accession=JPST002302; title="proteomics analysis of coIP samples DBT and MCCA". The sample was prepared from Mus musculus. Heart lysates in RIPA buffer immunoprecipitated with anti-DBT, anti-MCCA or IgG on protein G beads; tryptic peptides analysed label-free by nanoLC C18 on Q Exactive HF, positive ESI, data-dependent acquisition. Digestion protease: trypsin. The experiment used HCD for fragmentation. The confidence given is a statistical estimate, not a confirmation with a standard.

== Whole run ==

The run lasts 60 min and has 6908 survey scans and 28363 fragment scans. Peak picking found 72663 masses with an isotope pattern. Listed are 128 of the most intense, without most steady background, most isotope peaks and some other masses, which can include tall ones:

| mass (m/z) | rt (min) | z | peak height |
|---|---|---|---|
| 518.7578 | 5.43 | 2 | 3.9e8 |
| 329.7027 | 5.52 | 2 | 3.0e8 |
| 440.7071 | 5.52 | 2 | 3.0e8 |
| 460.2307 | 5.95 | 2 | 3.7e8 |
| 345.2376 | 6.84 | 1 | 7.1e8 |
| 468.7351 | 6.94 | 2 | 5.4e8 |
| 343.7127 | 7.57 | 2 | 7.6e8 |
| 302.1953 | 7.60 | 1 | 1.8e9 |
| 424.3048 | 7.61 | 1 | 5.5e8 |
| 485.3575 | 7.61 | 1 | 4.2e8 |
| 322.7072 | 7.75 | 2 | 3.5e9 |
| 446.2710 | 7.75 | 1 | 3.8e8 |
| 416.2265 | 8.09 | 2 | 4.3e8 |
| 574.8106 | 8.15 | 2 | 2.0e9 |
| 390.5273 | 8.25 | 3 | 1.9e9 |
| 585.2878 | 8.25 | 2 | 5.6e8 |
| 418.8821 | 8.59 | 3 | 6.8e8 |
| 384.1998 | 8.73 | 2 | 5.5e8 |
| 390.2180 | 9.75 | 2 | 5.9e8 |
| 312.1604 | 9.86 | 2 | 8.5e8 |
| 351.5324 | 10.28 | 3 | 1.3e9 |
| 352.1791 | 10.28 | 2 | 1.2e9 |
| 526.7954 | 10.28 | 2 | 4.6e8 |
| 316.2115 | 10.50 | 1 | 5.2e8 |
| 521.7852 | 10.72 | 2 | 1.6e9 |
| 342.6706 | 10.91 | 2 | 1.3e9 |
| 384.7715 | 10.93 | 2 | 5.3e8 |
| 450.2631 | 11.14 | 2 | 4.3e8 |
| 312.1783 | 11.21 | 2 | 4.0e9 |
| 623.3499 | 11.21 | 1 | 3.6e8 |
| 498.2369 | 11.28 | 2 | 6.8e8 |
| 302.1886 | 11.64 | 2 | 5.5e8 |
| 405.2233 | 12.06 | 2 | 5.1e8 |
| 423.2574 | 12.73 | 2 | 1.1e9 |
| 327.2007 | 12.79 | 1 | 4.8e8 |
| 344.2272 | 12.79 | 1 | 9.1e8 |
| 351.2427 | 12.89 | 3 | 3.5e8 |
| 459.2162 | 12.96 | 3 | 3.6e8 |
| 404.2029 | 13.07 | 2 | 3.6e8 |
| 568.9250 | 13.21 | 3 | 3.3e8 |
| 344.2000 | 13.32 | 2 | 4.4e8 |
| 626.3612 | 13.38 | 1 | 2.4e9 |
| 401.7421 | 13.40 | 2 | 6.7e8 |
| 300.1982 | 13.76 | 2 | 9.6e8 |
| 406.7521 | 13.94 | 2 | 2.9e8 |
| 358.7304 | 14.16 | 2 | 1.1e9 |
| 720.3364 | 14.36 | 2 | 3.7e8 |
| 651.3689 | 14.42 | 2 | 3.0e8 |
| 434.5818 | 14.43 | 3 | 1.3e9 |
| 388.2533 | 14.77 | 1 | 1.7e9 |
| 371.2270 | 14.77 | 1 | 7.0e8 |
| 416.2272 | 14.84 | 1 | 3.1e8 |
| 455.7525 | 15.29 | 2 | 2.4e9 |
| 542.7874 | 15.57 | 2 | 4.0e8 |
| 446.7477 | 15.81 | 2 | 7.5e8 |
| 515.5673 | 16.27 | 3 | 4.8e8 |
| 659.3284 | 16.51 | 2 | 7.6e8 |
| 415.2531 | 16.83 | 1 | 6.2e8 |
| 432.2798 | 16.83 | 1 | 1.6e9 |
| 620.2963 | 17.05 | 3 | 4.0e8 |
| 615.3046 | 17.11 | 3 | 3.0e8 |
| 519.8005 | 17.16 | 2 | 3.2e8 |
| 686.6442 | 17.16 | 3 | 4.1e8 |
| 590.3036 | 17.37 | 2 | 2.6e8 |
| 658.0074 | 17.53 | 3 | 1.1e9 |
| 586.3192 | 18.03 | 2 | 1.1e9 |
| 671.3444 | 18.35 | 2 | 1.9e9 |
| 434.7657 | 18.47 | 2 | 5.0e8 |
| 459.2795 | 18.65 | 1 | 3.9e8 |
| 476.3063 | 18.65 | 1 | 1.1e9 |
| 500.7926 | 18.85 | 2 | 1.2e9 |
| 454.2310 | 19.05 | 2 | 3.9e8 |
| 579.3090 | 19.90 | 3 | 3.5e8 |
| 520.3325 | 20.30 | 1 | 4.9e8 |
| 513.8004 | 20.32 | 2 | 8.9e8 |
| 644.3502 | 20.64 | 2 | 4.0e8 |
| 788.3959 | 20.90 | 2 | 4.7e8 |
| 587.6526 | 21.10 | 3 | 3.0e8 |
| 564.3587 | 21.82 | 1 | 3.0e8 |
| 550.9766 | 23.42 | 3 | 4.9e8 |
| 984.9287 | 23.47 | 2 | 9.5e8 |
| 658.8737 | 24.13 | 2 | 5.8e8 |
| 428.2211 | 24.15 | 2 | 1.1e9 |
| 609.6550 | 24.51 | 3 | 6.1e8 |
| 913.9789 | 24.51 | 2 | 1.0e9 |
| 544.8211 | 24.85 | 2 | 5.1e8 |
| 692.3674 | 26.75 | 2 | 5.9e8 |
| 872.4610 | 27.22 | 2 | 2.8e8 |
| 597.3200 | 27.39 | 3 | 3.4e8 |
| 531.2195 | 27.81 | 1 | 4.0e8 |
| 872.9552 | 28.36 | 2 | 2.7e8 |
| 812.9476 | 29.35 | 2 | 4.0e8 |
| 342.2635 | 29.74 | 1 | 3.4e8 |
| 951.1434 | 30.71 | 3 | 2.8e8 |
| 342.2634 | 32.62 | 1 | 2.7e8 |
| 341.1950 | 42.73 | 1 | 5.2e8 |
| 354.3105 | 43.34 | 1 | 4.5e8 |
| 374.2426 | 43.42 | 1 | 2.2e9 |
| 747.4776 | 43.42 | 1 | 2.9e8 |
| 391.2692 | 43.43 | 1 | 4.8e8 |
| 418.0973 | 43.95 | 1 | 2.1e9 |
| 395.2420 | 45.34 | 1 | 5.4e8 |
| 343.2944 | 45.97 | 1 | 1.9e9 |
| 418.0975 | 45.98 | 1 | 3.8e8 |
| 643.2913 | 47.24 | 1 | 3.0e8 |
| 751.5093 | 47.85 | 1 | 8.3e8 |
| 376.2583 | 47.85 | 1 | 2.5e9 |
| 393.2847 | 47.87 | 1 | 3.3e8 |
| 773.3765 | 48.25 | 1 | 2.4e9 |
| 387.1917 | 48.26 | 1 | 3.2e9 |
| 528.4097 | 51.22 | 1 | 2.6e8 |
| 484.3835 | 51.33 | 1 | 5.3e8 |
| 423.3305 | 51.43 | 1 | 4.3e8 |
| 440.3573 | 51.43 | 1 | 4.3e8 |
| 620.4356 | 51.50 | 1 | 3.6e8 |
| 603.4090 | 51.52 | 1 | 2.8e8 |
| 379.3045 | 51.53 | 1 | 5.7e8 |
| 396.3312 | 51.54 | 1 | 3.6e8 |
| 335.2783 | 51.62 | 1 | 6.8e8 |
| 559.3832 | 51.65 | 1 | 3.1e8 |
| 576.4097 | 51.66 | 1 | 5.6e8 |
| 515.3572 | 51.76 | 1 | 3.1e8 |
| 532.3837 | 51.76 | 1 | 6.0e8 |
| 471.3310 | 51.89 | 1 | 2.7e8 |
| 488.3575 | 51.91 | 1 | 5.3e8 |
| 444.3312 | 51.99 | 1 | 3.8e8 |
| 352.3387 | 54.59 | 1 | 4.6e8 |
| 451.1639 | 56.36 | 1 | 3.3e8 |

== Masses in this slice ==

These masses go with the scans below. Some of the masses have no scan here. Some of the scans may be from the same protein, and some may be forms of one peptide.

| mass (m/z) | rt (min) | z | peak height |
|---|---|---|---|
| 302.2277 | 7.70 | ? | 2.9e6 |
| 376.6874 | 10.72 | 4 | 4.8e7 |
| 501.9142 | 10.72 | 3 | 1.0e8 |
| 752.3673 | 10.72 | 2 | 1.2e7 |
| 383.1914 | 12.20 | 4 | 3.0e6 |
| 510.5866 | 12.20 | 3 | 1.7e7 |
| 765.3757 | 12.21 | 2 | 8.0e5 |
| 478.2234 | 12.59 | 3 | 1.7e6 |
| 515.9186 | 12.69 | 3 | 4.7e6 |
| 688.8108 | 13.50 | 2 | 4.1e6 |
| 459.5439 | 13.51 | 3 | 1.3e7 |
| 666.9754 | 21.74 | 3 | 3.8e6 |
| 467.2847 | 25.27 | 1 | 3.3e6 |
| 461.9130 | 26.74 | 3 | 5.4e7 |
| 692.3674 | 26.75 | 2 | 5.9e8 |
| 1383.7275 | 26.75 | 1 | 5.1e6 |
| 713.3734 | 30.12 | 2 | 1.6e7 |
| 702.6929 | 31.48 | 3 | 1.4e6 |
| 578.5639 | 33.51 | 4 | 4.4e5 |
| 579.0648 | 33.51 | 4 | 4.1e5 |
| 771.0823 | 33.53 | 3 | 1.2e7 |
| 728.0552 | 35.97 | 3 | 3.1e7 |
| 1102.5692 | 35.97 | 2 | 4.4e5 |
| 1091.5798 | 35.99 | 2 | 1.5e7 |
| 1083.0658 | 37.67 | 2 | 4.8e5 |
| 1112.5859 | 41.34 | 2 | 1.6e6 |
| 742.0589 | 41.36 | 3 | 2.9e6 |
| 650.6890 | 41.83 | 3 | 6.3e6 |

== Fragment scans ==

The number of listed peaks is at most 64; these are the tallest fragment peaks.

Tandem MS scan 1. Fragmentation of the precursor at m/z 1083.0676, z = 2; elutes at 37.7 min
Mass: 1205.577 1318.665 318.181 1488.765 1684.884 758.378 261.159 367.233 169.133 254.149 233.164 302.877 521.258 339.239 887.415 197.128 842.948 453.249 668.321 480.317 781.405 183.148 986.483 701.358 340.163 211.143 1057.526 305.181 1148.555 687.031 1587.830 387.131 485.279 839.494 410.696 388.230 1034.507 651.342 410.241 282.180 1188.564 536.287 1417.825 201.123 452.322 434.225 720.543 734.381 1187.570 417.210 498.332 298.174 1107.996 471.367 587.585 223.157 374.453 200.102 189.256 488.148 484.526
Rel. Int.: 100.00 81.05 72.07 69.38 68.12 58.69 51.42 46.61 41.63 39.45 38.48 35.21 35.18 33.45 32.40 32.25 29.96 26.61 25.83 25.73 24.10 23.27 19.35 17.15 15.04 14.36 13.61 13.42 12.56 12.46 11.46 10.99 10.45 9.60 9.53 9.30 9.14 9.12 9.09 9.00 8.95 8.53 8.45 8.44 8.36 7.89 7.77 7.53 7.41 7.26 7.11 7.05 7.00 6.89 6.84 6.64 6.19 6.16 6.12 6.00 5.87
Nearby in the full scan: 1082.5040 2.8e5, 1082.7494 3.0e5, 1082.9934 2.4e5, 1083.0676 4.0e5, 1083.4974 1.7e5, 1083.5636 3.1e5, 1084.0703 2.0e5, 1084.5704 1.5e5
Matches:
  IFGYPVGIIGNN(-nh3)GVLFSESAK, 50%
  IFGYPVGIIGN(-nh3)NGVLFSESAK, 25%
The peaks do not settle the modification site.
Source protein: Methylcrotonoyl-CoA carboxylase beta chain, mitochondrial (Mccc2, Q3ULD5), if the peptide is right
Peak assignments (best match): 305.181 -> y3 | 434.225 -> y4 | 521.258 -> y5 | 668.321 -> y6 | 781.405 -> y7 | 1034.507 -> y10 | 1148.555 -> y11 | 1205.577 -> y12 | 1318.665 -> y13 | 1488.765 -> y15 | 1587.830 -> y16 | 1684.884 -> y17 | 842.948 -> y17²⁺ | 261.159 -> b2 | 318.181 -> b3 | 734.381 -> b7 | 201.123 -> y2-NH3 | 1187.570 -> y12-H2O | 233.164 -> a2 | 169.133 -> internal PV-CO | 197.128 -> internal PV | 254.149 -> internal PVG | 367.233 -> internal PVGI | 417.210 -> internal GYPV | 480.317 -> internal PVGII | 1188.564 -> y12-H2O 13C

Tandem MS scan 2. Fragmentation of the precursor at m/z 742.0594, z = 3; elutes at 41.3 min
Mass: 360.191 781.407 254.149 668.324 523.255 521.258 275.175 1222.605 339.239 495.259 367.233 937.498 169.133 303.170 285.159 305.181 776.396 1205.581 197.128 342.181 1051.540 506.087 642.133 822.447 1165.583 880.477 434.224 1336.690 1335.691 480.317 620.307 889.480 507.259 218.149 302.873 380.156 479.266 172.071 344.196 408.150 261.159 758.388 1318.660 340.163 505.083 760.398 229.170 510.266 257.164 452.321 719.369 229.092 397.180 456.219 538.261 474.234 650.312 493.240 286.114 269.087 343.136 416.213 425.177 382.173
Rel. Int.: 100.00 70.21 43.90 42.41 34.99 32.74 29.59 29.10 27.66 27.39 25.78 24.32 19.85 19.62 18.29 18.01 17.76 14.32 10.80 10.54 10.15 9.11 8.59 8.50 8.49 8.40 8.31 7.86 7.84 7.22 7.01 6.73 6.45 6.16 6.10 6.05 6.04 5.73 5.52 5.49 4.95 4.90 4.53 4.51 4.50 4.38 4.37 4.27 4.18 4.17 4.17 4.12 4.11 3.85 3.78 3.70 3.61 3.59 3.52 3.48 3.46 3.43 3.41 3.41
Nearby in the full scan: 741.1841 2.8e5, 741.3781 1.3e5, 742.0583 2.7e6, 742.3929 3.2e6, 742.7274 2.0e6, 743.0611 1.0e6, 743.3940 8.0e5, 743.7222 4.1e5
Matches:
  (ac)-IFGYPVGIIGNNGVLFSESAK, 85%
Source protein: Methylcrotonoyl-CoA carboxylase beta chain, mitochondrial (Mccc2, Q3ULD5)
Peak assignments: 218.149 -> y2 | 305.181 -> y3 | 434.224 -> y4 | 521.258 -> y5 | 668.324 -> y6 | 781.407 -> y7 | 880.477 -> y8 | 937.498 -> y9 | 1051.540 -> y10 | 1165.583 -> y11 | 1222.605 -> y12 | 1335.691 -> y13 | 303.170 -> b2 | 360.191 -> b3 | 523.255 -> b4 | 620.307 -> b5 | 719.369 -> b6 | 776.396 -> b7 | 889.480 -> b8 | 416.213 -> y4-H2O | 650.312 -> y6-H2O | 1205.581 -> y12-NH3 | 1318.660 -> y13-NH3 | 285.159 -> b2-H2O | 342.181 -> b3-H2O | 758.388 -> b7-H2O | 275.175 -> a2 | 495.259 -> a4 | 169.133 -> internal PV-CO | 172.071 -> internal GN | 197.128 -> internal PV | 229.092 -> internal NN | 254.149 -> internal PVG | 261.159 -> internal LF | 286.114 -> internal GNN | 343.136 -> internal GNNG | 367.233 -> internal PVGI | 480.317 -> internal PVGII | 1336.690 -> y13 13C

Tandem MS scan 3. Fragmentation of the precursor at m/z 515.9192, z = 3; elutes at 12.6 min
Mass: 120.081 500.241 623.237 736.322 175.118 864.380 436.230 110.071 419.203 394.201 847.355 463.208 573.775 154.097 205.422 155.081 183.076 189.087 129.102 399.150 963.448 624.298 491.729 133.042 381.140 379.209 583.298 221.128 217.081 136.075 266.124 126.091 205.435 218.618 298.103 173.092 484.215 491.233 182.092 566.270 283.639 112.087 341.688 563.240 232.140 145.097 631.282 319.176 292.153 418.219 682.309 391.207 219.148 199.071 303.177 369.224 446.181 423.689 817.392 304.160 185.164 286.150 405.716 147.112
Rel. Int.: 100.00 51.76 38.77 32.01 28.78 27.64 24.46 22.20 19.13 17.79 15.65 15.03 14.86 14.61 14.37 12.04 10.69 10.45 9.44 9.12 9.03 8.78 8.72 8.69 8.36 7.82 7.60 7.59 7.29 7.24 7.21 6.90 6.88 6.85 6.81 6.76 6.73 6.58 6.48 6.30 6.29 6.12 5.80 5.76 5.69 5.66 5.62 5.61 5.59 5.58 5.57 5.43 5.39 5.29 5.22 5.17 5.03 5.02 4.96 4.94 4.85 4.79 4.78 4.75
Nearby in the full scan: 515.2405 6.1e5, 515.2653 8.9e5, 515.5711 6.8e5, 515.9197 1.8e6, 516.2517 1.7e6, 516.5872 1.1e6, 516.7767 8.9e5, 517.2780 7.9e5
Matches:
  (ac)-KGAHFVQLC(cam)C(cam)QR, 85%
Source protein: Methylcrotonoyl-CoA carboxylase beta chain, mitochondrial (Mccc2, Q3ULD5)
Peak assignments: 175.118 -> y1 | 303.177 -> y2 | 463.208 -> y3 | 623.237 -> y4 | 736.322 -> y5 | 864.380 -> y6 | 963.448 -> y7 | 436.230 -> b4 | 218.618 -> b4²⁺ | 583.298 -> b5 | 292.153 -> b5²⁺ | 341.688 -> b6²⁺ | 405.716 -> b7²⁺ | 286.150 -> y2-NH3 | 446.181 -> y3-NH3 | 847.355 -> y6-NH3 | 418.219 -> b4-H2O | 419.203 -> b4-NH3 | 566.270 -> b5-NH3 | 283.639 -> b5-NH3²⁺ | 266.124 -> internal GAH | 110.071 -> imm. H | 112.087 -> imm. R-NH3 | 120.081 -> imm. F | 133.042 -> imm. C(cam)

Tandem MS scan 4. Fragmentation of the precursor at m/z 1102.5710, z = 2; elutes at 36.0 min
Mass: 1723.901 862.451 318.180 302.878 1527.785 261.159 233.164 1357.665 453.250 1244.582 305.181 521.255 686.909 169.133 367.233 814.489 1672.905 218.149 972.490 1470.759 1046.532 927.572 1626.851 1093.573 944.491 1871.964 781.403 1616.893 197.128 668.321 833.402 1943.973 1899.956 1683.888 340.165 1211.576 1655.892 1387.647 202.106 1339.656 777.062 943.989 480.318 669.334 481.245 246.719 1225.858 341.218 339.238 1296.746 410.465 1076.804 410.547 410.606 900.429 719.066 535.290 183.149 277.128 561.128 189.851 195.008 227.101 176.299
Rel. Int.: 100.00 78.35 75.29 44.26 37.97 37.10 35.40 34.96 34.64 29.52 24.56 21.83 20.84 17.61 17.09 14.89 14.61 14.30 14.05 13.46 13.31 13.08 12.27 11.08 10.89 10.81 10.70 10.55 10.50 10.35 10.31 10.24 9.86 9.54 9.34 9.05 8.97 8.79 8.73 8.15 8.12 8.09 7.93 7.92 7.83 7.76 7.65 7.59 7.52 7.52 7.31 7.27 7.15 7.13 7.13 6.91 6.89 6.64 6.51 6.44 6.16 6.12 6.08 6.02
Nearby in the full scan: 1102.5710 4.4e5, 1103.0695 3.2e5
Matches: no confident match

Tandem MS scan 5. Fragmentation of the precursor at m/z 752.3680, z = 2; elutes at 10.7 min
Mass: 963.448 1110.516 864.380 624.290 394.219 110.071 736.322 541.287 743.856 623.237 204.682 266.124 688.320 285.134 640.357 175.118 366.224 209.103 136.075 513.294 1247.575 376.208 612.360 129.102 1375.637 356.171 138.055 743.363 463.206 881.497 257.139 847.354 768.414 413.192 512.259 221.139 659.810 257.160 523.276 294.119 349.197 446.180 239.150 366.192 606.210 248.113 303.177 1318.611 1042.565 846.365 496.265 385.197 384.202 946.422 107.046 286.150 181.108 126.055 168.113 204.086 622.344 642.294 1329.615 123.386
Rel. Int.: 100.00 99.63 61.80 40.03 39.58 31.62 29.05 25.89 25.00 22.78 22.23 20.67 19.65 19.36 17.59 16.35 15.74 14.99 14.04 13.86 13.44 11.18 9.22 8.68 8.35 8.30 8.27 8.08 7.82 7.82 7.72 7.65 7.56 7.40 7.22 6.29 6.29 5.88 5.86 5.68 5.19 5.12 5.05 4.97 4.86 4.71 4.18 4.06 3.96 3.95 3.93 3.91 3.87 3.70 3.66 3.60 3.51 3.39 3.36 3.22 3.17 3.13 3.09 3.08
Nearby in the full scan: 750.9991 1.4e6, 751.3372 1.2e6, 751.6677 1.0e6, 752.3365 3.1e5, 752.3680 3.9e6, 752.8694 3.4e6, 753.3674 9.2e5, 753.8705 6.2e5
Compared with scan 3, the neutral mass is about 42.01 Da lighter. Recurring here: scan 3's y1, y2, y3, y4, y5, y6 and y7. Shifted by that mass: scan 3's b4 to 394.219, b5 to 541.287.
Matches:
  KGAHFVQLC(cam)C(cam)QR, 99%
Source protein: Methylcrotonoyl-CoA carboxylase beta chain, mitochondrial (Mccc2, Q3ULD5)
Peak assignments: 175.118 -> y1 | 303.177 -> y2 | 463.206 -> y3 | 623.237 -> y4 | 736.322 -> y5 | 864.380 -> y6 | 963.448 -> y7 | 1110.516 -> y8 | 1247.575 -> y9 | 624.290 -> y9²⁺ | 1318.611 -> y10 | 659.810 -> y10²⁺ | 1375.637 -> y11 | 688.320 -> y11²⁺ | 257.160 -> b3 | 394.219 -> b4 | 541.287 -> b5 | 640.357 -> b6 | 768.414 -> b7 | 881.497 -> b8 | 1329.615 -> b11 | 286.150 -> y2-NH3 | 446.180 -> y3-NH3 | 606.210 -> y4-NH3 | 847.354 -> y6-NH3 | 946.422 -> y7-NH3 | 168.113 -> b2-H2O | 239.150 -> b3-H2O | 376.208 -> b4-H2O | 523.276 -> b5-H2O | 622.344 -> b6-H2O | 512.259 -> b9-H2O²⁺ | 366.224 -> a4 | 513.294 -> a5 | 612.360 -> a6 | 743.363 -> prec-H2O²⁺ | 743.856 -> prec-NH3²⁺ | 181.108 -> internal AH-CO | 209.103 -> internal AH | 257.139 -> internal HF-CO | 266.124 -> internal GAH | 285.134 -> internal HF | 356.171 -> internal AHF | 384.202 -> internal HFV | 413.192 -> internal GAHF | 110.071 -> imm. H

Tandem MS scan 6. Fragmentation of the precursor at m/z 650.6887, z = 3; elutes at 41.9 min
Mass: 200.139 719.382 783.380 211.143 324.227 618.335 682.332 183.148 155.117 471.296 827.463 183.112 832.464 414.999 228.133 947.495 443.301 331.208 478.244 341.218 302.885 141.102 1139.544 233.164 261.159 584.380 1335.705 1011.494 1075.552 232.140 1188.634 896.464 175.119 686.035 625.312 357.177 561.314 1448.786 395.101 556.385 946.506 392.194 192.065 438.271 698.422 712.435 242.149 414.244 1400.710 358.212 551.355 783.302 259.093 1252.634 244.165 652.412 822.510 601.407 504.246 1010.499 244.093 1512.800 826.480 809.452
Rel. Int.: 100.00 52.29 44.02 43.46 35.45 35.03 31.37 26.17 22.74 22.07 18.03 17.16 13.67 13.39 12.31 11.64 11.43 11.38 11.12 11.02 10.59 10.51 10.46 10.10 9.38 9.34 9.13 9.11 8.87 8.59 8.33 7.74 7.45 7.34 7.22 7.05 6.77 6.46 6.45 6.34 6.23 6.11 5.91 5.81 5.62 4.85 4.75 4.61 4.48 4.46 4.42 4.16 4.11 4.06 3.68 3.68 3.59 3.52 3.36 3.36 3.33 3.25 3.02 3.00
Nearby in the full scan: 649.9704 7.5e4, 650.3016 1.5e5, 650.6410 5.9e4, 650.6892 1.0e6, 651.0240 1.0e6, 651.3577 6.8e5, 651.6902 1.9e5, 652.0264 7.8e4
Matches:
  NIPLLFLQN(deam)ITGFM(ox)VGR, 70%
  NIPLLFLQ(deam)NITGFM(ox)VGR, 25%
The peaks do not settle the modification site.
Source protein: Methylcrotonoyl-CoA carboxylase beta chain, mitochondrial (Mccc2, Q3ULD5)
Peak assignments (best match): 175.119 -> y1 | 232.140 -> y2 | 331.208 -> y3 | 478.244 -> y4 | 625.312 -> y5 | 682.332 -> y6 | 783.380 -> y7 | 392.194 -> y7²⁺ | 896.464 -> y8 | 1011.494 -> y9 | 1139.544 -> y10 | 1252.634 -> y11 | 228.133 -> b2 | 438.271 -> b4 | 551.355 -> b5 | 698.422 -> b6 | 414.244 -> y4-CH4SO | 561.314 -> y5-CH4SO | 618.335 -> y6-CH4SO | 719.382 -> y7-CH4SO | 832.464 -> y8-CH4SO | 947.495 -> y9-CH4SO | 1075.552 -> y10-CH4SO | 1188.634 -> y11-CH4SO | 1335.705 -> y12-CH4SO | 1448.786 -> y13-CH4SO | 200.139 -> a2 | 324.227 -> internal IPL | 357.177 -> internal LQN(deam) | 471.296 -> internal PLLF | 504.246 -> internal FLQN(deam) | 584.380 -> internal PLLFL | 712.435 -> internal PLLFLQ

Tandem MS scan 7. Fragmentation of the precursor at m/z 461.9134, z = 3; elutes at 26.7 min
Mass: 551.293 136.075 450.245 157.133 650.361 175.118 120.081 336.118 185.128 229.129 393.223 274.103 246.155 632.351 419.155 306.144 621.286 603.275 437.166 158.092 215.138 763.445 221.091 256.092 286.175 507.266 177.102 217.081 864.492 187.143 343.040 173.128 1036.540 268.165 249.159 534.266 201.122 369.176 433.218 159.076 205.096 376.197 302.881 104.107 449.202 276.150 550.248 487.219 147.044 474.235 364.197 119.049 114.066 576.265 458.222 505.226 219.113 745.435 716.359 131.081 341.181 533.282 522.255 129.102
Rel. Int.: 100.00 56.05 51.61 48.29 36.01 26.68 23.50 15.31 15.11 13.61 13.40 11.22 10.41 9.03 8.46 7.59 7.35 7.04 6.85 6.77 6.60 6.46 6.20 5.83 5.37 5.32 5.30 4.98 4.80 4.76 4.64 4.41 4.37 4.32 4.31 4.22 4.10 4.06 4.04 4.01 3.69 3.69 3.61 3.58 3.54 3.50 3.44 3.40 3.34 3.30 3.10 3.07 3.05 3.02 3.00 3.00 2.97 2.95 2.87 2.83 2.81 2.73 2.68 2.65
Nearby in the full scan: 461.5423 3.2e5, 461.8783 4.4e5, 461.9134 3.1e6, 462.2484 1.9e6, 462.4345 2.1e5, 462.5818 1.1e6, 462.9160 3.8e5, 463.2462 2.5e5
Matches:
  ALYGDTLVTGFAR, 99%
Source protein: Methylcrotonoyl-CoA carboxylase beta chain, mitochondrial (Mccc2, Q3ULD5)
Peak assignments: 175.118 -> y1 | 246.155 -> y2 | 393.223 -> y3 | 450.245 -> y4 | 551.293 -> y5 | 276.150 -> y5²⁺ | 650.361 -> y6 | 763.445 -> y7 | 864.492 -> y8 | 1036.540 -> y10 | 185.128 -> b2 | 621.286 -> b6 | 158.092 -> y1-NH3 | 229.129 -> y2-NH3 | 376.197 -> y3-NH3 | 433.218 -> y4-NH3 | 533.282 -> y5-H2O | 534.266 -> y5-NH3 | 632.351 -> y6-H2O | 745.435 -> y7-H2O | 603.275 -> b6-H2O | 716.359 -> b7-H2O | 157.133 -> a2 | 131.081 -> internal TG-CO | 159.076 -> internal TG | 173.128 -> internal VT-CO | 177.102 -> internal GF-CO | 187.143 -> internal TL-CO | 201.122 -> internal VT | 205.096 -> internal GF | 215.138 -> internal TL | 217.081 -> internal DT | 219.113 -> internal FA | 221.091 -> internal YG | 256.092 -> internal GDT-H2O | 274.103 -> internal GDT | 306.144 -> internal TGF | 336.118 -> internal YGD | 437.166 -> internal YGDT | 449.202 -> internal LYGD | 120.081 -> imm. F | 136.075 -> imm. Y

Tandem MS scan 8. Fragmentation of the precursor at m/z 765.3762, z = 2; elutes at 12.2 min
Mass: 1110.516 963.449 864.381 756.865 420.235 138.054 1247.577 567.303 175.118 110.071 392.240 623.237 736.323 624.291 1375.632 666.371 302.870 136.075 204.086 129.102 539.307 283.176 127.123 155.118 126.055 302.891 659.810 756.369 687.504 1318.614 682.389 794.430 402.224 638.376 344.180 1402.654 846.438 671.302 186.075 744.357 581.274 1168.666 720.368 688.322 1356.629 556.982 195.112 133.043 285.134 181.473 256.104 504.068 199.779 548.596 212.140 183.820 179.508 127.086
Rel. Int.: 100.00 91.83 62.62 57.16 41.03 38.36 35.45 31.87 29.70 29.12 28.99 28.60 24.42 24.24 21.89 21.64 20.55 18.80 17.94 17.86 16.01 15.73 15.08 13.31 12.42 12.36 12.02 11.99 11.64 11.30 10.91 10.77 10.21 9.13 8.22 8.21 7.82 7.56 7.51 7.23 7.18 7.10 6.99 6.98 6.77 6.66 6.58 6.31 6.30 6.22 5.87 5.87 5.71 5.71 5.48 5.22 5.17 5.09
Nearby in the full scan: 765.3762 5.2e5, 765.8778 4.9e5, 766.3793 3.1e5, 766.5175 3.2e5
Against scan 5, the neutral mass is about 26.02 Da heavier. Shared peaks include that scan's y7, y8, y9, y9²⁺, y10, y10²⁺, y11 and y11²⁺. Moved by the same mass: that scan's b3 to 283.176, b4 to 420.235, b5 to 567.303, b6 to 666.371, b7 to 794.430.
Matches:
  (+26)-KGAHFVQLC(cam)C(cam)QR, 90%
Source protein: Methylcrotonoyl-CoA carboxylase beta chain, mitochondrial (Mccc2, Q3ULD5)
Peak assignments: 175.118 -> y1 | 623.237 -> y4 | 736.323 -> y5 | 864.381 -> y6 | 963.449 -> y7 | 1110.516 -> y8 | 1247.577 -> y9 | 624.291 -> y9²⁺ | 1318.614 -> y10 | 659.810 -> y10²⁺ | 1375.632 -> y11 | 688.322 -> y11²⁺ | 155.118 -> b1 | 212.140 -> b2 | 283.176 -> b3 | 420.235 -> b4 | 567.303 -> b5 | 666.371 -> b6 | 794.430 -> b7 | 195.112 -> b2-NH3 | 402.224 -> b4-H2O | 127.123 -> a1 | 392.240 -> a4 | 539.307 -> a5 | 638.376 -> a6 | 756.369 -> prec-H2O²⁺ | 756.865 -> prec-NH3²⁺ | 285.134 -> internal HF | 110.071 -> imm. H | 133.043 -> imm. C(cam)

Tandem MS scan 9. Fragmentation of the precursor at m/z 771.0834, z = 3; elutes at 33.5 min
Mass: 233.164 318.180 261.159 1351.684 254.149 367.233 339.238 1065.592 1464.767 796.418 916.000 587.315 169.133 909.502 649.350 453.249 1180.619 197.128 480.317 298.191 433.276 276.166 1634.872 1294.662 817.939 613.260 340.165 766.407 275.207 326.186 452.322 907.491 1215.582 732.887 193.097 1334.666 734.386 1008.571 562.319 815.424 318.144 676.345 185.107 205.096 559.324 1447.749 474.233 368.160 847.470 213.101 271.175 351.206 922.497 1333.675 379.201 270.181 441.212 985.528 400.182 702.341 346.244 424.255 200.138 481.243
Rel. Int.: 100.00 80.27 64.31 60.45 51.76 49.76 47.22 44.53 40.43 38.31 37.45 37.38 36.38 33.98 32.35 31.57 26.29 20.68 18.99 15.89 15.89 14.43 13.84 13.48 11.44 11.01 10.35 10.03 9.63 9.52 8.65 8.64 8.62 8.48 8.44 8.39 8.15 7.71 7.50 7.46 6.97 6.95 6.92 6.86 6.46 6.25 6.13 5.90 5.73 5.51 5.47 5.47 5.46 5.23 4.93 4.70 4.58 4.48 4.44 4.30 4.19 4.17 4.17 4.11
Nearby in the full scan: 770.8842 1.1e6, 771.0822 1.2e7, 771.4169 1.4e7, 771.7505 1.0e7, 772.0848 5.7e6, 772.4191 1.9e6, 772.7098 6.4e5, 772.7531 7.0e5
Matches:
  IFGYPVGIIGNN(deam)GVLFSESAKK, 99%
Source protein: Methylcrotonoyl-CoA carboxylase beta chain, mitochondrial (Mccc2, Q3ULD5)
Peak assignments: 275.207 -> y2 | 346.244 -> y3 | 433.276 -> y4 | 562.319 -> y5 | 649.350 -> y6 | 796.418 -> y7 | 909.502 -> y8 | 1008.571 -> y9 | 1065.592 -> y10 | 1180.619 -> y11 | 1294.662 -> y12 | 1351.684 -> y13 | 676.345 -> y13²⁺ | 1464.767 -> y14 | 732.887 -> y14²⁺ | 1634.872 -> y16 | 817.939 -> y16²⁺ | 916.000 -> y18²⁺ | 261.159 -> b2 | 318.180 -> b3 | 481.243 -> b4 | 734.386 -> b7 | 847.470 -> b8 | 1333.675 -> y13-H2O | 1334.666 -> y13-NH3 | 1447.749 -> y14-NH3 | 907.491 -> y18-NH3²⁺ | 233.164 -> a2 | 453.249 -> a4 | 169.133 -> internal PV-CO | 197.128 -> internal PV | 200.138 -> internal AK | 205.096 -> internal FG | 254.149 -> internal PVG | 270.181 -> internal VGI | 318.144 -> internal GYP | 367.233 -> internal PVGI | 368.160 -> internal FGY | 400.182 -> internal IGNN(deam) | 480.317 -> internal PVGII

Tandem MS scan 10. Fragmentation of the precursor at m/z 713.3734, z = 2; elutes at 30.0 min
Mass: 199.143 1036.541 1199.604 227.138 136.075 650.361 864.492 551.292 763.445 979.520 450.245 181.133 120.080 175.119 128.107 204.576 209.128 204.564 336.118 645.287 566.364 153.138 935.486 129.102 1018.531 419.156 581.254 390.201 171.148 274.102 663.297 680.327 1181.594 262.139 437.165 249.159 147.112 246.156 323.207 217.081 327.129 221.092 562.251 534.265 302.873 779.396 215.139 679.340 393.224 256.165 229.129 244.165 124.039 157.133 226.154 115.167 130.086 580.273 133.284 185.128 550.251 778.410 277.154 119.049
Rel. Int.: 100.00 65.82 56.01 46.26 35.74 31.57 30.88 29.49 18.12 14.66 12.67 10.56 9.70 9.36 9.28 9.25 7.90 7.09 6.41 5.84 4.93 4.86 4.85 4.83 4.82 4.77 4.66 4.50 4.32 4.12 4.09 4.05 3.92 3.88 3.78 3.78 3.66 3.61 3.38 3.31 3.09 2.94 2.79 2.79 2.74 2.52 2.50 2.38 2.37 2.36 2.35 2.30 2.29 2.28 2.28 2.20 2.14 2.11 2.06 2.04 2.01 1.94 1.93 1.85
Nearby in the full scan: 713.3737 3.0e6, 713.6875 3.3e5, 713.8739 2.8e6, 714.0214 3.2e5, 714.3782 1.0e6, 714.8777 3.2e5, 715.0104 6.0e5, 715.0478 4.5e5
Against scan 7, the neutral mass is about 42.01 Da heavier. Shared peaks include scan 7's y2, y3, y4, y5, y6, y7, y8 and y10. Shifted by that mass: that scan's b2 to 227.138, b6 to 663.297.
Matches:
  (ac)-ALYGDTLVTGFAR, 80%
Source protein: Methylcrotonoyl-CoA carboxylase beta chain, mitochondrial (Mccc2, Q3ULD5), if the peptide is right
Peak assignments: 175.119 -> y1 | 246.156 -> y2 | 393.224 -> y3 | 450.245 -> y4 | 551.292 -> y5 | 650.361 -> y6 | 763.445 -> y7 | 864.492 -> y8 | 979.520 -> y9 | 1036.541 -> y10 | 1199.604 -> y11 | 227.138 -> b2 | 390.201 -> b3 | 562.251 -> b5 | 663.297 -> b6 | 229.129 -> y2-NH3 | 534.265 -> y5-NH3 | 1018.531 -> y10-H2O | 1181.594 -> y11-H2O | 209.128 -> b2-H2O | 645.287 -> b6-H2O | 199.143 -> a2 | 215.139 -> internal TL | 217.081 -> internal DT | 221.092 -> internal YG | 249.159 -> internal LY-CO | 274.102 -> internal GDT | 277.154 -> internal LY | 336.118 -> internal YGD | 437.165 -> internal YGDT | 120.080 -> imm. F | 136.075 -> imm. Y

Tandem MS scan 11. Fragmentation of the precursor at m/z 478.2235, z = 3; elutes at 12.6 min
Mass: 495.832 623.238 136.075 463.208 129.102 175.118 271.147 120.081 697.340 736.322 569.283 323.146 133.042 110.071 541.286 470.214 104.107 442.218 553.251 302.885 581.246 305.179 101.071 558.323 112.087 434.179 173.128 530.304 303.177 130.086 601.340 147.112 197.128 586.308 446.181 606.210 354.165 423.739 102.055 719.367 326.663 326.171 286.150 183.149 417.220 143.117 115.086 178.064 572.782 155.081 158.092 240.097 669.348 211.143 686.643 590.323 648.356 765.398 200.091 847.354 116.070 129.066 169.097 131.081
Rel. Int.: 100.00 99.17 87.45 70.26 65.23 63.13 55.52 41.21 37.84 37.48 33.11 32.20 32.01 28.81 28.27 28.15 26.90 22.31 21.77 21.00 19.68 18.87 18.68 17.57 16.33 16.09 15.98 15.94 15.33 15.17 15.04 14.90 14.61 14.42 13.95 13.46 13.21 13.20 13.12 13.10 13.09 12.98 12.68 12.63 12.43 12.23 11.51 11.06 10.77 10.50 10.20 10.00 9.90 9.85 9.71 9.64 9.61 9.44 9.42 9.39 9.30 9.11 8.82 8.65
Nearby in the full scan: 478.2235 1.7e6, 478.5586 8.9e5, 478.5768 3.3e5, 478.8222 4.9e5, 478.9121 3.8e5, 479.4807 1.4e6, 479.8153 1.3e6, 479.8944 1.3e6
Against scan 5, this peptide measures about 71.07 Da lighter. The peaks in common include scan 5's y1, y2, y3, y4 and y5. Shifted by that mass: that scan's b4 to 323.146 (b3 here), b5 to 470.214 (b4 here), b6 to 569.283 (b5 here), b7 to 697.340 (b6 here).
Matches:
  GAH(cam)FVQLC(cam)C(cam)QR, 90%
Source protein: Methylcrotonoyl-CoA carboxylase beta chain, mitochondrial (Mccc2, Q3ULD5)
Peak assignments: 175.118 -> y1 | 303.177 -> y2 | 463.208 -> y3 | 623.238 -> y4 | 736.322 -> y5 | 129.066 -> b2 | 323.146 -> b3 | 470.214 -> b4 | 569.283 -> b5 | 697.340 -> b6 | 158.092 -> y1-NH3 | 286.150 -> y2-NH3 | 446.181 -> y3-NH3 | 606.210 -> y4-NH3 | 847.354 -> y6-NH3 | 101.071 -> a2 | 442.218 -> a4 | 541.286 -> a5 | 669.348 -> a6 | 110.071 -> imm. H | 112.087 -> imm. R-NH3 | 120.081 -> imm. F | 133.042 -> imm. C(cam)

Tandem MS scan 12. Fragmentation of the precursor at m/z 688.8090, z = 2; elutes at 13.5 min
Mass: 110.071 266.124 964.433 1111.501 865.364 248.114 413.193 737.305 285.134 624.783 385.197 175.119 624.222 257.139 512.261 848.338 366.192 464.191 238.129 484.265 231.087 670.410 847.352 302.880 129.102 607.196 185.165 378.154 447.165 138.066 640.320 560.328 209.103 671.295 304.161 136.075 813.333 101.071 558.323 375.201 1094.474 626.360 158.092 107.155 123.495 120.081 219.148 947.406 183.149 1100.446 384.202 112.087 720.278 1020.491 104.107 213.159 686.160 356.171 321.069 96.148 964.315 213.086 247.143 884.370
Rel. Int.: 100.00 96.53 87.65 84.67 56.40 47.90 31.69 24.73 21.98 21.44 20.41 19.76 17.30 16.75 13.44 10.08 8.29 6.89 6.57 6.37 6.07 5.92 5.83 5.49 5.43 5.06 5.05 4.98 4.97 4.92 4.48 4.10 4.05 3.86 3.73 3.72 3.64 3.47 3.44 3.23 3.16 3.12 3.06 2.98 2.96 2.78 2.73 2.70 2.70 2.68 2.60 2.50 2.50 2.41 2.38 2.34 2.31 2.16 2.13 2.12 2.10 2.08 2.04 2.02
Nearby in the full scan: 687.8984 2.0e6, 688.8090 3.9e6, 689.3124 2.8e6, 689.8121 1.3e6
Matches:
  GAHFVQLC(cam)C(cam)Q(deam)R, 90%
Source protein: Methylcrotonoyl-CoA carboxylase beta chain, mitochondrial (Mccc2, Q3ULD5)
Peak assignments: 175.119 -> y1 | 304.161 -> y2 | 464.191 -> y3 | 624.222 -> y4 | 737.305 -> y5 | 865.364 -> y6 | 964.433 -> y7 | 1111.501 -> y8 | 624.783 -> y9²⁺ | 266.124 -> b3 | 413.193 -> b4 | 512.261 -> b5 | 640.320 -> b6 | 158.092 -> y1-NH3 | 447.165 -> y3-NH3 | 607.196 -> y4-NH3 | 720.278 -> y5-NH3 | 848.338 -> y6-NH3 | 947.406 -> y7-NH3 | 1094.474 -> y8-NH3 | 248.114 -> b3-H2O | 101.071 -> a2 | 238.129 -> a3 | 385.197 -> a4 | 484.265 -> a5 | 209.103 -> internal AH | 219.148 -> internal FV-CO | 247.143 -> internal FV | 257.139 -> internal HF-CO | 285.134 -> internal HF | 321.069 -> internal C(cam)C(cam) | 356.171 -> internal AHF | 375.201 -> internal FVQ | 384.202 -> internal HFV | 110.071 -> imm. H | 112.087 -> imm. R-NH3 | 120.081 -> imm. F

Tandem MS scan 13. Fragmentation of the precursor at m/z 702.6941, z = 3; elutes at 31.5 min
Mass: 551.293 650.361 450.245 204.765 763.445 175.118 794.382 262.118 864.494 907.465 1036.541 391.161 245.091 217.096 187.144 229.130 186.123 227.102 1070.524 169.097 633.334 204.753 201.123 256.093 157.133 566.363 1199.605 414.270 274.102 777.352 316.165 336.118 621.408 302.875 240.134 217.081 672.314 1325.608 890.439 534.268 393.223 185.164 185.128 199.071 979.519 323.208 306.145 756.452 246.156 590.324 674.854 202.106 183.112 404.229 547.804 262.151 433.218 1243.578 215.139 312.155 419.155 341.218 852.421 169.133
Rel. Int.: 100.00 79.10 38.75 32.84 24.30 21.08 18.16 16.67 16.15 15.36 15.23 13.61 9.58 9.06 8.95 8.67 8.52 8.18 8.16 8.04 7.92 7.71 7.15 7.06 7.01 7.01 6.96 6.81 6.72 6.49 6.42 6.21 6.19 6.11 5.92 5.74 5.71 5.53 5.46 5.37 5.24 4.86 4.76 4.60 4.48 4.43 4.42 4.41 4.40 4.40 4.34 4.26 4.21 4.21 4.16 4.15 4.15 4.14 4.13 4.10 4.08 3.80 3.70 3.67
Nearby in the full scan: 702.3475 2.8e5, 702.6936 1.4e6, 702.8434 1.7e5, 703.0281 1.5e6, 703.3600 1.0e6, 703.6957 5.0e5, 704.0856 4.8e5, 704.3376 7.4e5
Compared with scan 7, this peptide measures about 722.34 Da heavier. Shared peaks include scan 7's y2, y3, y4, y5, y6, y7, y8 and y10. Moved by the same mass: that scan's b2 to 907.465 (b7 here).
Matches:
  FNEFK(cam)ALYGDTLVTGFAR, 70%
Source protein: Methylcrotonoyl-CoA carboxylase beta chain, mitochondrial (Mccc2, Q3ULD5), if the peptide is right
Peak assignments: 175.118 -> y1 | 246.156 -> y2 | 393.223 -> y3 | 450.245 -> y4 | 551.293 -> y5 | 650.361 -> y6 | 763.445 -> y7 | 864.494 -> y8 | 979.519 -> y9 | 1036.541 -> y10 | 1199.605 -> y11 | 262.118 -> b2 | 391.161 -> b3 | 794.382 -> b6 | 907.465 -> b7 | 1070.524 -> b8 | 672.314 -> b11²⁺ | 229.130 -> y2-NH3 | 433.218 -> y4-NH3 | 534.268 -> y5-NH3 | 633.334 -> y6-NH3 | 245.091 -> b2-NH3 | 777.352 -> b6-NH3 | 890.439 -> b7-NH3 | 1325.608 -> b11-H2O | 157.133 -> internal AL-CO | 183.112 -> internal VT-H2O | 185.128 -> internal AL | 187.144 -> internal TL-CO | 199.071 -> internal DT-H2O | 201.123 -> internal VT | 215.139 -> internal TL | 217.081 -> internal DT | 256.093 -> internal GDT-H2O | 274.102 -> internal GDT | 306.145 -> internal TGF | 336.118 -> internal YGD | 404.229 -> internal FK(cam)A

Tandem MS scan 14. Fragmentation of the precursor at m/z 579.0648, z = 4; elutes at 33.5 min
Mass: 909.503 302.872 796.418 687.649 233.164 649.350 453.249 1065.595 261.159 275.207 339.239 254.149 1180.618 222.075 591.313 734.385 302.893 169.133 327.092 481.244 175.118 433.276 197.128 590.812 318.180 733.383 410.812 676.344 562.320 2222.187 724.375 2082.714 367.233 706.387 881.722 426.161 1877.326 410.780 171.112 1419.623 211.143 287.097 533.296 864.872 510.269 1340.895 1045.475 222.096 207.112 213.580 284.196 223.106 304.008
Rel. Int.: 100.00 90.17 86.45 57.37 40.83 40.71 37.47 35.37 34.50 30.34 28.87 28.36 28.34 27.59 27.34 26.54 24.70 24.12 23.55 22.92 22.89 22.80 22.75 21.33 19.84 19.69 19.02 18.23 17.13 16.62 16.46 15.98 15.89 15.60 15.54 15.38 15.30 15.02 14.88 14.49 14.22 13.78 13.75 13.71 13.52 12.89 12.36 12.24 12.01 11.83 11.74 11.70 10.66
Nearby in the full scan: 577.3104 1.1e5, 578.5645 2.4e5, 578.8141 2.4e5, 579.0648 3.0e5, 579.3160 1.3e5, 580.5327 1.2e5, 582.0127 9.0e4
Matches:
  IFGYPVGIIGNN(deam)GVLFSESAKK as its M+2 isotope, 90%
Source protein: Methylcrotonoyl-CoA carboxylase beta chain, mitochondrial (Mccc2, Q3ULD5)
Peak assignments: 275.207 -> y2 | 433.276 -> y4 | 562.320 -> y5 | 649.350 -> y6 | 796.418 -> y7 | 909.503 -> y8 | 1065.595 -> y10 | 533.296 -> y10²⁺ | 1180.618 -> y11 | 590.812 -> y11²⁺ | 676.344 -> y13²⁺ | 733.383 -> y21³⁺ | 261.159 -> b2 | 318.180 -> b3 | 481.244 -> b4 | 734.385 -> b7 | 724.375 -> y14-NH3²⁺ | 233.164 -> a2 | 453.249 -> a4 | 706.387 -> a7 | 169.133 -> internal PV-CO | 171.112 -> internal GI | 197.128 -> internal PV | 254.149 -> internal PVG | 284.196 -> internal GII | 287.097 -> internal GNN(deam) | 367.233 -> internal PVGI | 591.313 -> y11²⁺ 13C

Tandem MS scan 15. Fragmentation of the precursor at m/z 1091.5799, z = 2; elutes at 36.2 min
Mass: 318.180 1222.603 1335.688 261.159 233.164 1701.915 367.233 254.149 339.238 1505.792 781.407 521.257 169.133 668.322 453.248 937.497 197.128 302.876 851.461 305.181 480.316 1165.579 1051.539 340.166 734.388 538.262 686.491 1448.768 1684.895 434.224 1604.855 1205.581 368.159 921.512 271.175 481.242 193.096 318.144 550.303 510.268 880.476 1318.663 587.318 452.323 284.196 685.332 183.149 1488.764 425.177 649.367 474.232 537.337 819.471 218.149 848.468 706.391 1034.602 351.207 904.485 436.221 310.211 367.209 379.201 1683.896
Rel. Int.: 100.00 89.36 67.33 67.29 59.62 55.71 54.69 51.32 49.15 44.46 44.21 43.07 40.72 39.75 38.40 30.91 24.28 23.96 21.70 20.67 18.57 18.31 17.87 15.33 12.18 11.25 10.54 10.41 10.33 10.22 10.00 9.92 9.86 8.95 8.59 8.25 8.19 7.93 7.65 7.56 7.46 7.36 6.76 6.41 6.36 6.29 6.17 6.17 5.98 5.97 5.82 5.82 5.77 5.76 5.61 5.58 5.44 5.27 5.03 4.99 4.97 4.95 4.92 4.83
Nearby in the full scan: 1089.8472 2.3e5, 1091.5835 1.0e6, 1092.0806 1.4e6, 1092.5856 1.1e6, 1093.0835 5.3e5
Compared with scan 2, the neutral mass is about 42.01 Da lighter. Shared peaks include that scan's y6, y7, y8, y9, y10, y11, y12 and y13. Moved by the same mass: that scan's b2 to 261.159, b3 to 318.180, b4 to 481.242, b7 to 734.388.
Matches:
  IFGYPVGIIGNNGVLFSESAK, 99%
Source protein: Methylcrotonoyl-CoA carboxylase beta chain, mitochondrial (Mccc2, Q3ULD5)
Peak assignments: 218.149 -> y2 | 305.181 -> y3 | 434.224 -> y4 | 521.257 -> y5 | 668.322 -> y6 | 781.407 -> y7 | 880.476 -> y8 | 937.497 -> y9 | 1051.539 -> y10 | 1165.579 -> y11 | 1222.603 -> y12 | 1335.688 -> y13 | 1448.768 -> y14 | 1505.792 -> y15 | 1604.855 -> y16 | 1701.915 -> y17 | 851.461 -> y17²⁺ | 261.159 -> b2 | 318.180 -> b3 | 481.242 -> b4 | 734.388 -> b7 | 1205.581 -> y12-NH3 | 1318.663 -> y13-NH3 | 1488.764 -> y15-NH3 | 1683.896 -> y17-H2O | 1684.895 -> y17-NH3 | 233.164 -> a2 | 453.248 -> a4 | 706.391 -> a7 | 169.133 -> internal PV-CO | 197.128 -> internal PV | 254.149 -> internal PVG | 284.196 -> internal GII | 318.144 -> internal GYP | 367.233 -> internal PVGI | 368.159 -> internal FGY | 480.316 -> internal PVGII | 537.337 -> internal PVGIIG

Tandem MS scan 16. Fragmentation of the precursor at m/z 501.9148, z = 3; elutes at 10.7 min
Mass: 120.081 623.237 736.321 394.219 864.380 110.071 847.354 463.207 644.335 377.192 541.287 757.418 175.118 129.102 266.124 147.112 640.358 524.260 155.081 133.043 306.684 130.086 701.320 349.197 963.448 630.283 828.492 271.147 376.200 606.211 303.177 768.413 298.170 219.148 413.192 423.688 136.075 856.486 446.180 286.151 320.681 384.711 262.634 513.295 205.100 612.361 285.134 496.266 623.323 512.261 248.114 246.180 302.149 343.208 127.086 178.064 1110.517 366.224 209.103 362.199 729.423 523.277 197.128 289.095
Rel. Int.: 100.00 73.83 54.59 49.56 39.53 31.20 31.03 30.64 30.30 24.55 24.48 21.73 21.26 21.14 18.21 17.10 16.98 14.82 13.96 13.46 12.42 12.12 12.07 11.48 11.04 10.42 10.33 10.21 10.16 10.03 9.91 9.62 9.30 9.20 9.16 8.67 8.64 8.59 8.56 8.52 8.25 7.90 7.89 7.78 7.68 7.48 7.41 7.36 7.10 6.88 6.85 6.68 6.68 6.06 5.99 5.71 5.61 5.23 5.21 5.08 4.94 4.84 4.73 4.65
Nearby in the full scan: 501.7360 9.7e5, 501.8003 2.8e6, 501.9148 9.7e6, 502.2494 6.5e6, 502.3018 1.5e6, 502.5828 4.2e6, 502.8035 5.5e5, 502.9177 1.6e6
The same neutral mass as scan 5, at another charge and at about the same time. The peaks in common include scan 5's y1, y2, y3, y4, y5, y6, y7 and y8.
Matches:
  KGAHFVQLC(cam)C(cam)QR, 99%
Source protein: Methylcrotonoyl-CoA carboxylase beta chain, mitochondrial (Mccc2, Q3ULD5)
Peak assignments: 175.118 -> y1 | 303.177 -> y2 | 463.207 -> y3 | 623.237 -> y4 | 736.321 -> y5 | 864.380 -> y6 | 963.448 -> y7 | 1110.517 -> y8 | 394.219 -> b4 | 541.287 -> b5 | 271.147 -> b5²⁺ | 640.358 -> b6 | 320.681 -> b6²⁺ | 768.413 -> b7 | 384.711 -> b7²⁺ | 286.151 -> y2-NH3 | 446.180 -> y3-NH3 | 606.211 -> y4-NH3 | 847.354 -> y6-NH3 | 120.081 -> b3-H2O²⁺ | 377.192 -> b4-NH3 | 523.277 -> b5-H2O | 524.260 -> b5-NH3 | 262.634 -> b5-NH3²⁺ | 623.323 -> b6-NH3 | 376.200 -> b7-NH3²⁺ | 512.261 -> b9-H2O²⁺ | 366.224 -> a4 | 513.295 -> a5 | 612.361 -> a6 | 209.103 -> internal AH | 266.124 -> internal GAH | 285.134 -> internal HF | 289.095 -> internal C(cam)Q | 413.192 -> internal GAHF | 110.071 -> imm. H | 133.043 -> imm. C(cam)

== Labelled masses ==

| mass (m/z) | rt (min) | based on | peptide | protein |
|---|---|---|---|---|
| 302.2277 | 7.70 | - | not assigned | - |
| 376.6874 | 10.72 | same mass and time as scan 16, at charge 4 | KGAHFVQLC(cam)C(cam)QR | Mccc2 |
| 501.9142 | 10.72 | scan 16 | KGAHFVQLC(cam)C(cam)QR | Mccc2 |
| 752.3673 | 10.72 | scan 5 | KGAHFVQLC(cam)C(cam)QR | Mccc2 |
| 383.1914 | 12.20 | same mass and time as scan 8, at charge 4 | (+26)-KGAHFVQLC(cam)C(cam)QR | Mccc2 |
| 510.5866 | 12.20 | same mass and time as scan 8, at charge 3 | (+26)-KGAHFVQLC(cam)C(cam)QR | Mccc2 |
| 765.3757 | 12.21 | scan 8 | (+26)-KGAHFVQLC(cam)C(cam)QR | Mccc2 |
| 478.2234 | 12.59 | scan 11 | GAH(cam)FVQLC(cam)C(cam)QR | Mccc2 |
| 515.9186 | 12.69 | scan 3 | (ac)-KGAHFVQLC(cam)C(cam)QR | Mccc2 |
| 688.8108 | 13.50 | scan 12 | GAHFVQLC(cam)C(cam)Q(deam)R | Mccc2 |
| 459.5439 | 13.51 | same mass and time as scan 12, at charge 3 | GAHFVQLC(cam)C(cam)Q(deam)R | Mccc2 |
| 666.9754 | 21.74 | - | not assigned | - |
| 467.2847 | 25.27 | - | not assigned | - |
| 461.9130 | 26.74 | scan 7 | ALYGDTLVTGFAR | Mccc2 |
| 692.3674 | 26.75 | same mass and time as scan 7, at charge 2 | ALYGDTLVTGFAR | Mccc2 |
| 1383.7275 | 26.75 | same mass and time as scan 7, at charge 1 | ALYGDTLVTGFAR | Mccc2 |
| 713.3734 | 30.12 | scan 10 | (ac)-ALYGDTLVTGFAR (uncertain) | Mccc2, if the peptide is right |
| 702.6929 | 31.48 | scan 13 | FNEFK(cam)ALYGDTLVTGFAR (uncertain) | Mccc2, if the peptide is right |
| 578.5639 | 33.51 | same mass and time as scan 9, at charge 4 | IFGYPVGIIGNN(deam)GVLFSESAKK | Mccc2 |
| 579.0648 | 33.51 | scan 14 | IFGYPVGIIGNN(deam)GVLFSESAKK as its M+2 isotope | Mccc2 |
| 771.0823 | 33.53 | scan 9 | IFGYPVGIIGNN(deam)GVLFSESAKK | Mccc2 |
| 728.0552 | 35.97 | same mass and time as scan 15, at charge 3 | IFGYPVGIIGNNGVLFSESAK | Mccc2 |
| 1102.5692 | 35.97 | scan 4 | not assigned | - |
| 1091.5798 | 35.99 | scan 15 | IFGYPVGIIGNNGVLFSESAK | Mccc2 |
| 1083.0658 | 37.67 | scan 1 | IFGYPVGIIGNN(-nh3)GVLFSESAK (only a guess) | Mccc2, if the peptide is right |
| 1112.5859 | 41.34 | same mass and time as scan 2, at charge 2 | (ac)-IFGYPVGIIGNNGVLFSESAK | Mccc2 |
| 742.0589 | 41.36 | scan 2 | (ac)-IFGYPVGIIGNNGVLFSESAK | Mccc2 |
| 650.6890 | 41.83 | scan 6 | NIPLLFLQN(deam)ITGFM(ox)VGR (site uncertain) | Mccc2 |

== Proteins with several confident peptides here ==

- Scans 2, 3, 5, 6, 7, 8, 9, 11, 12, 14, 15 and 16: 6 peptides of Methylcrotonoyl-CoA carboxylase beta chain, mitochondrial (Mccc2, Q3ULD5). These scans cover residues 349-411 of its 563 residues. Scans 1, 10 and 13 may belong here too.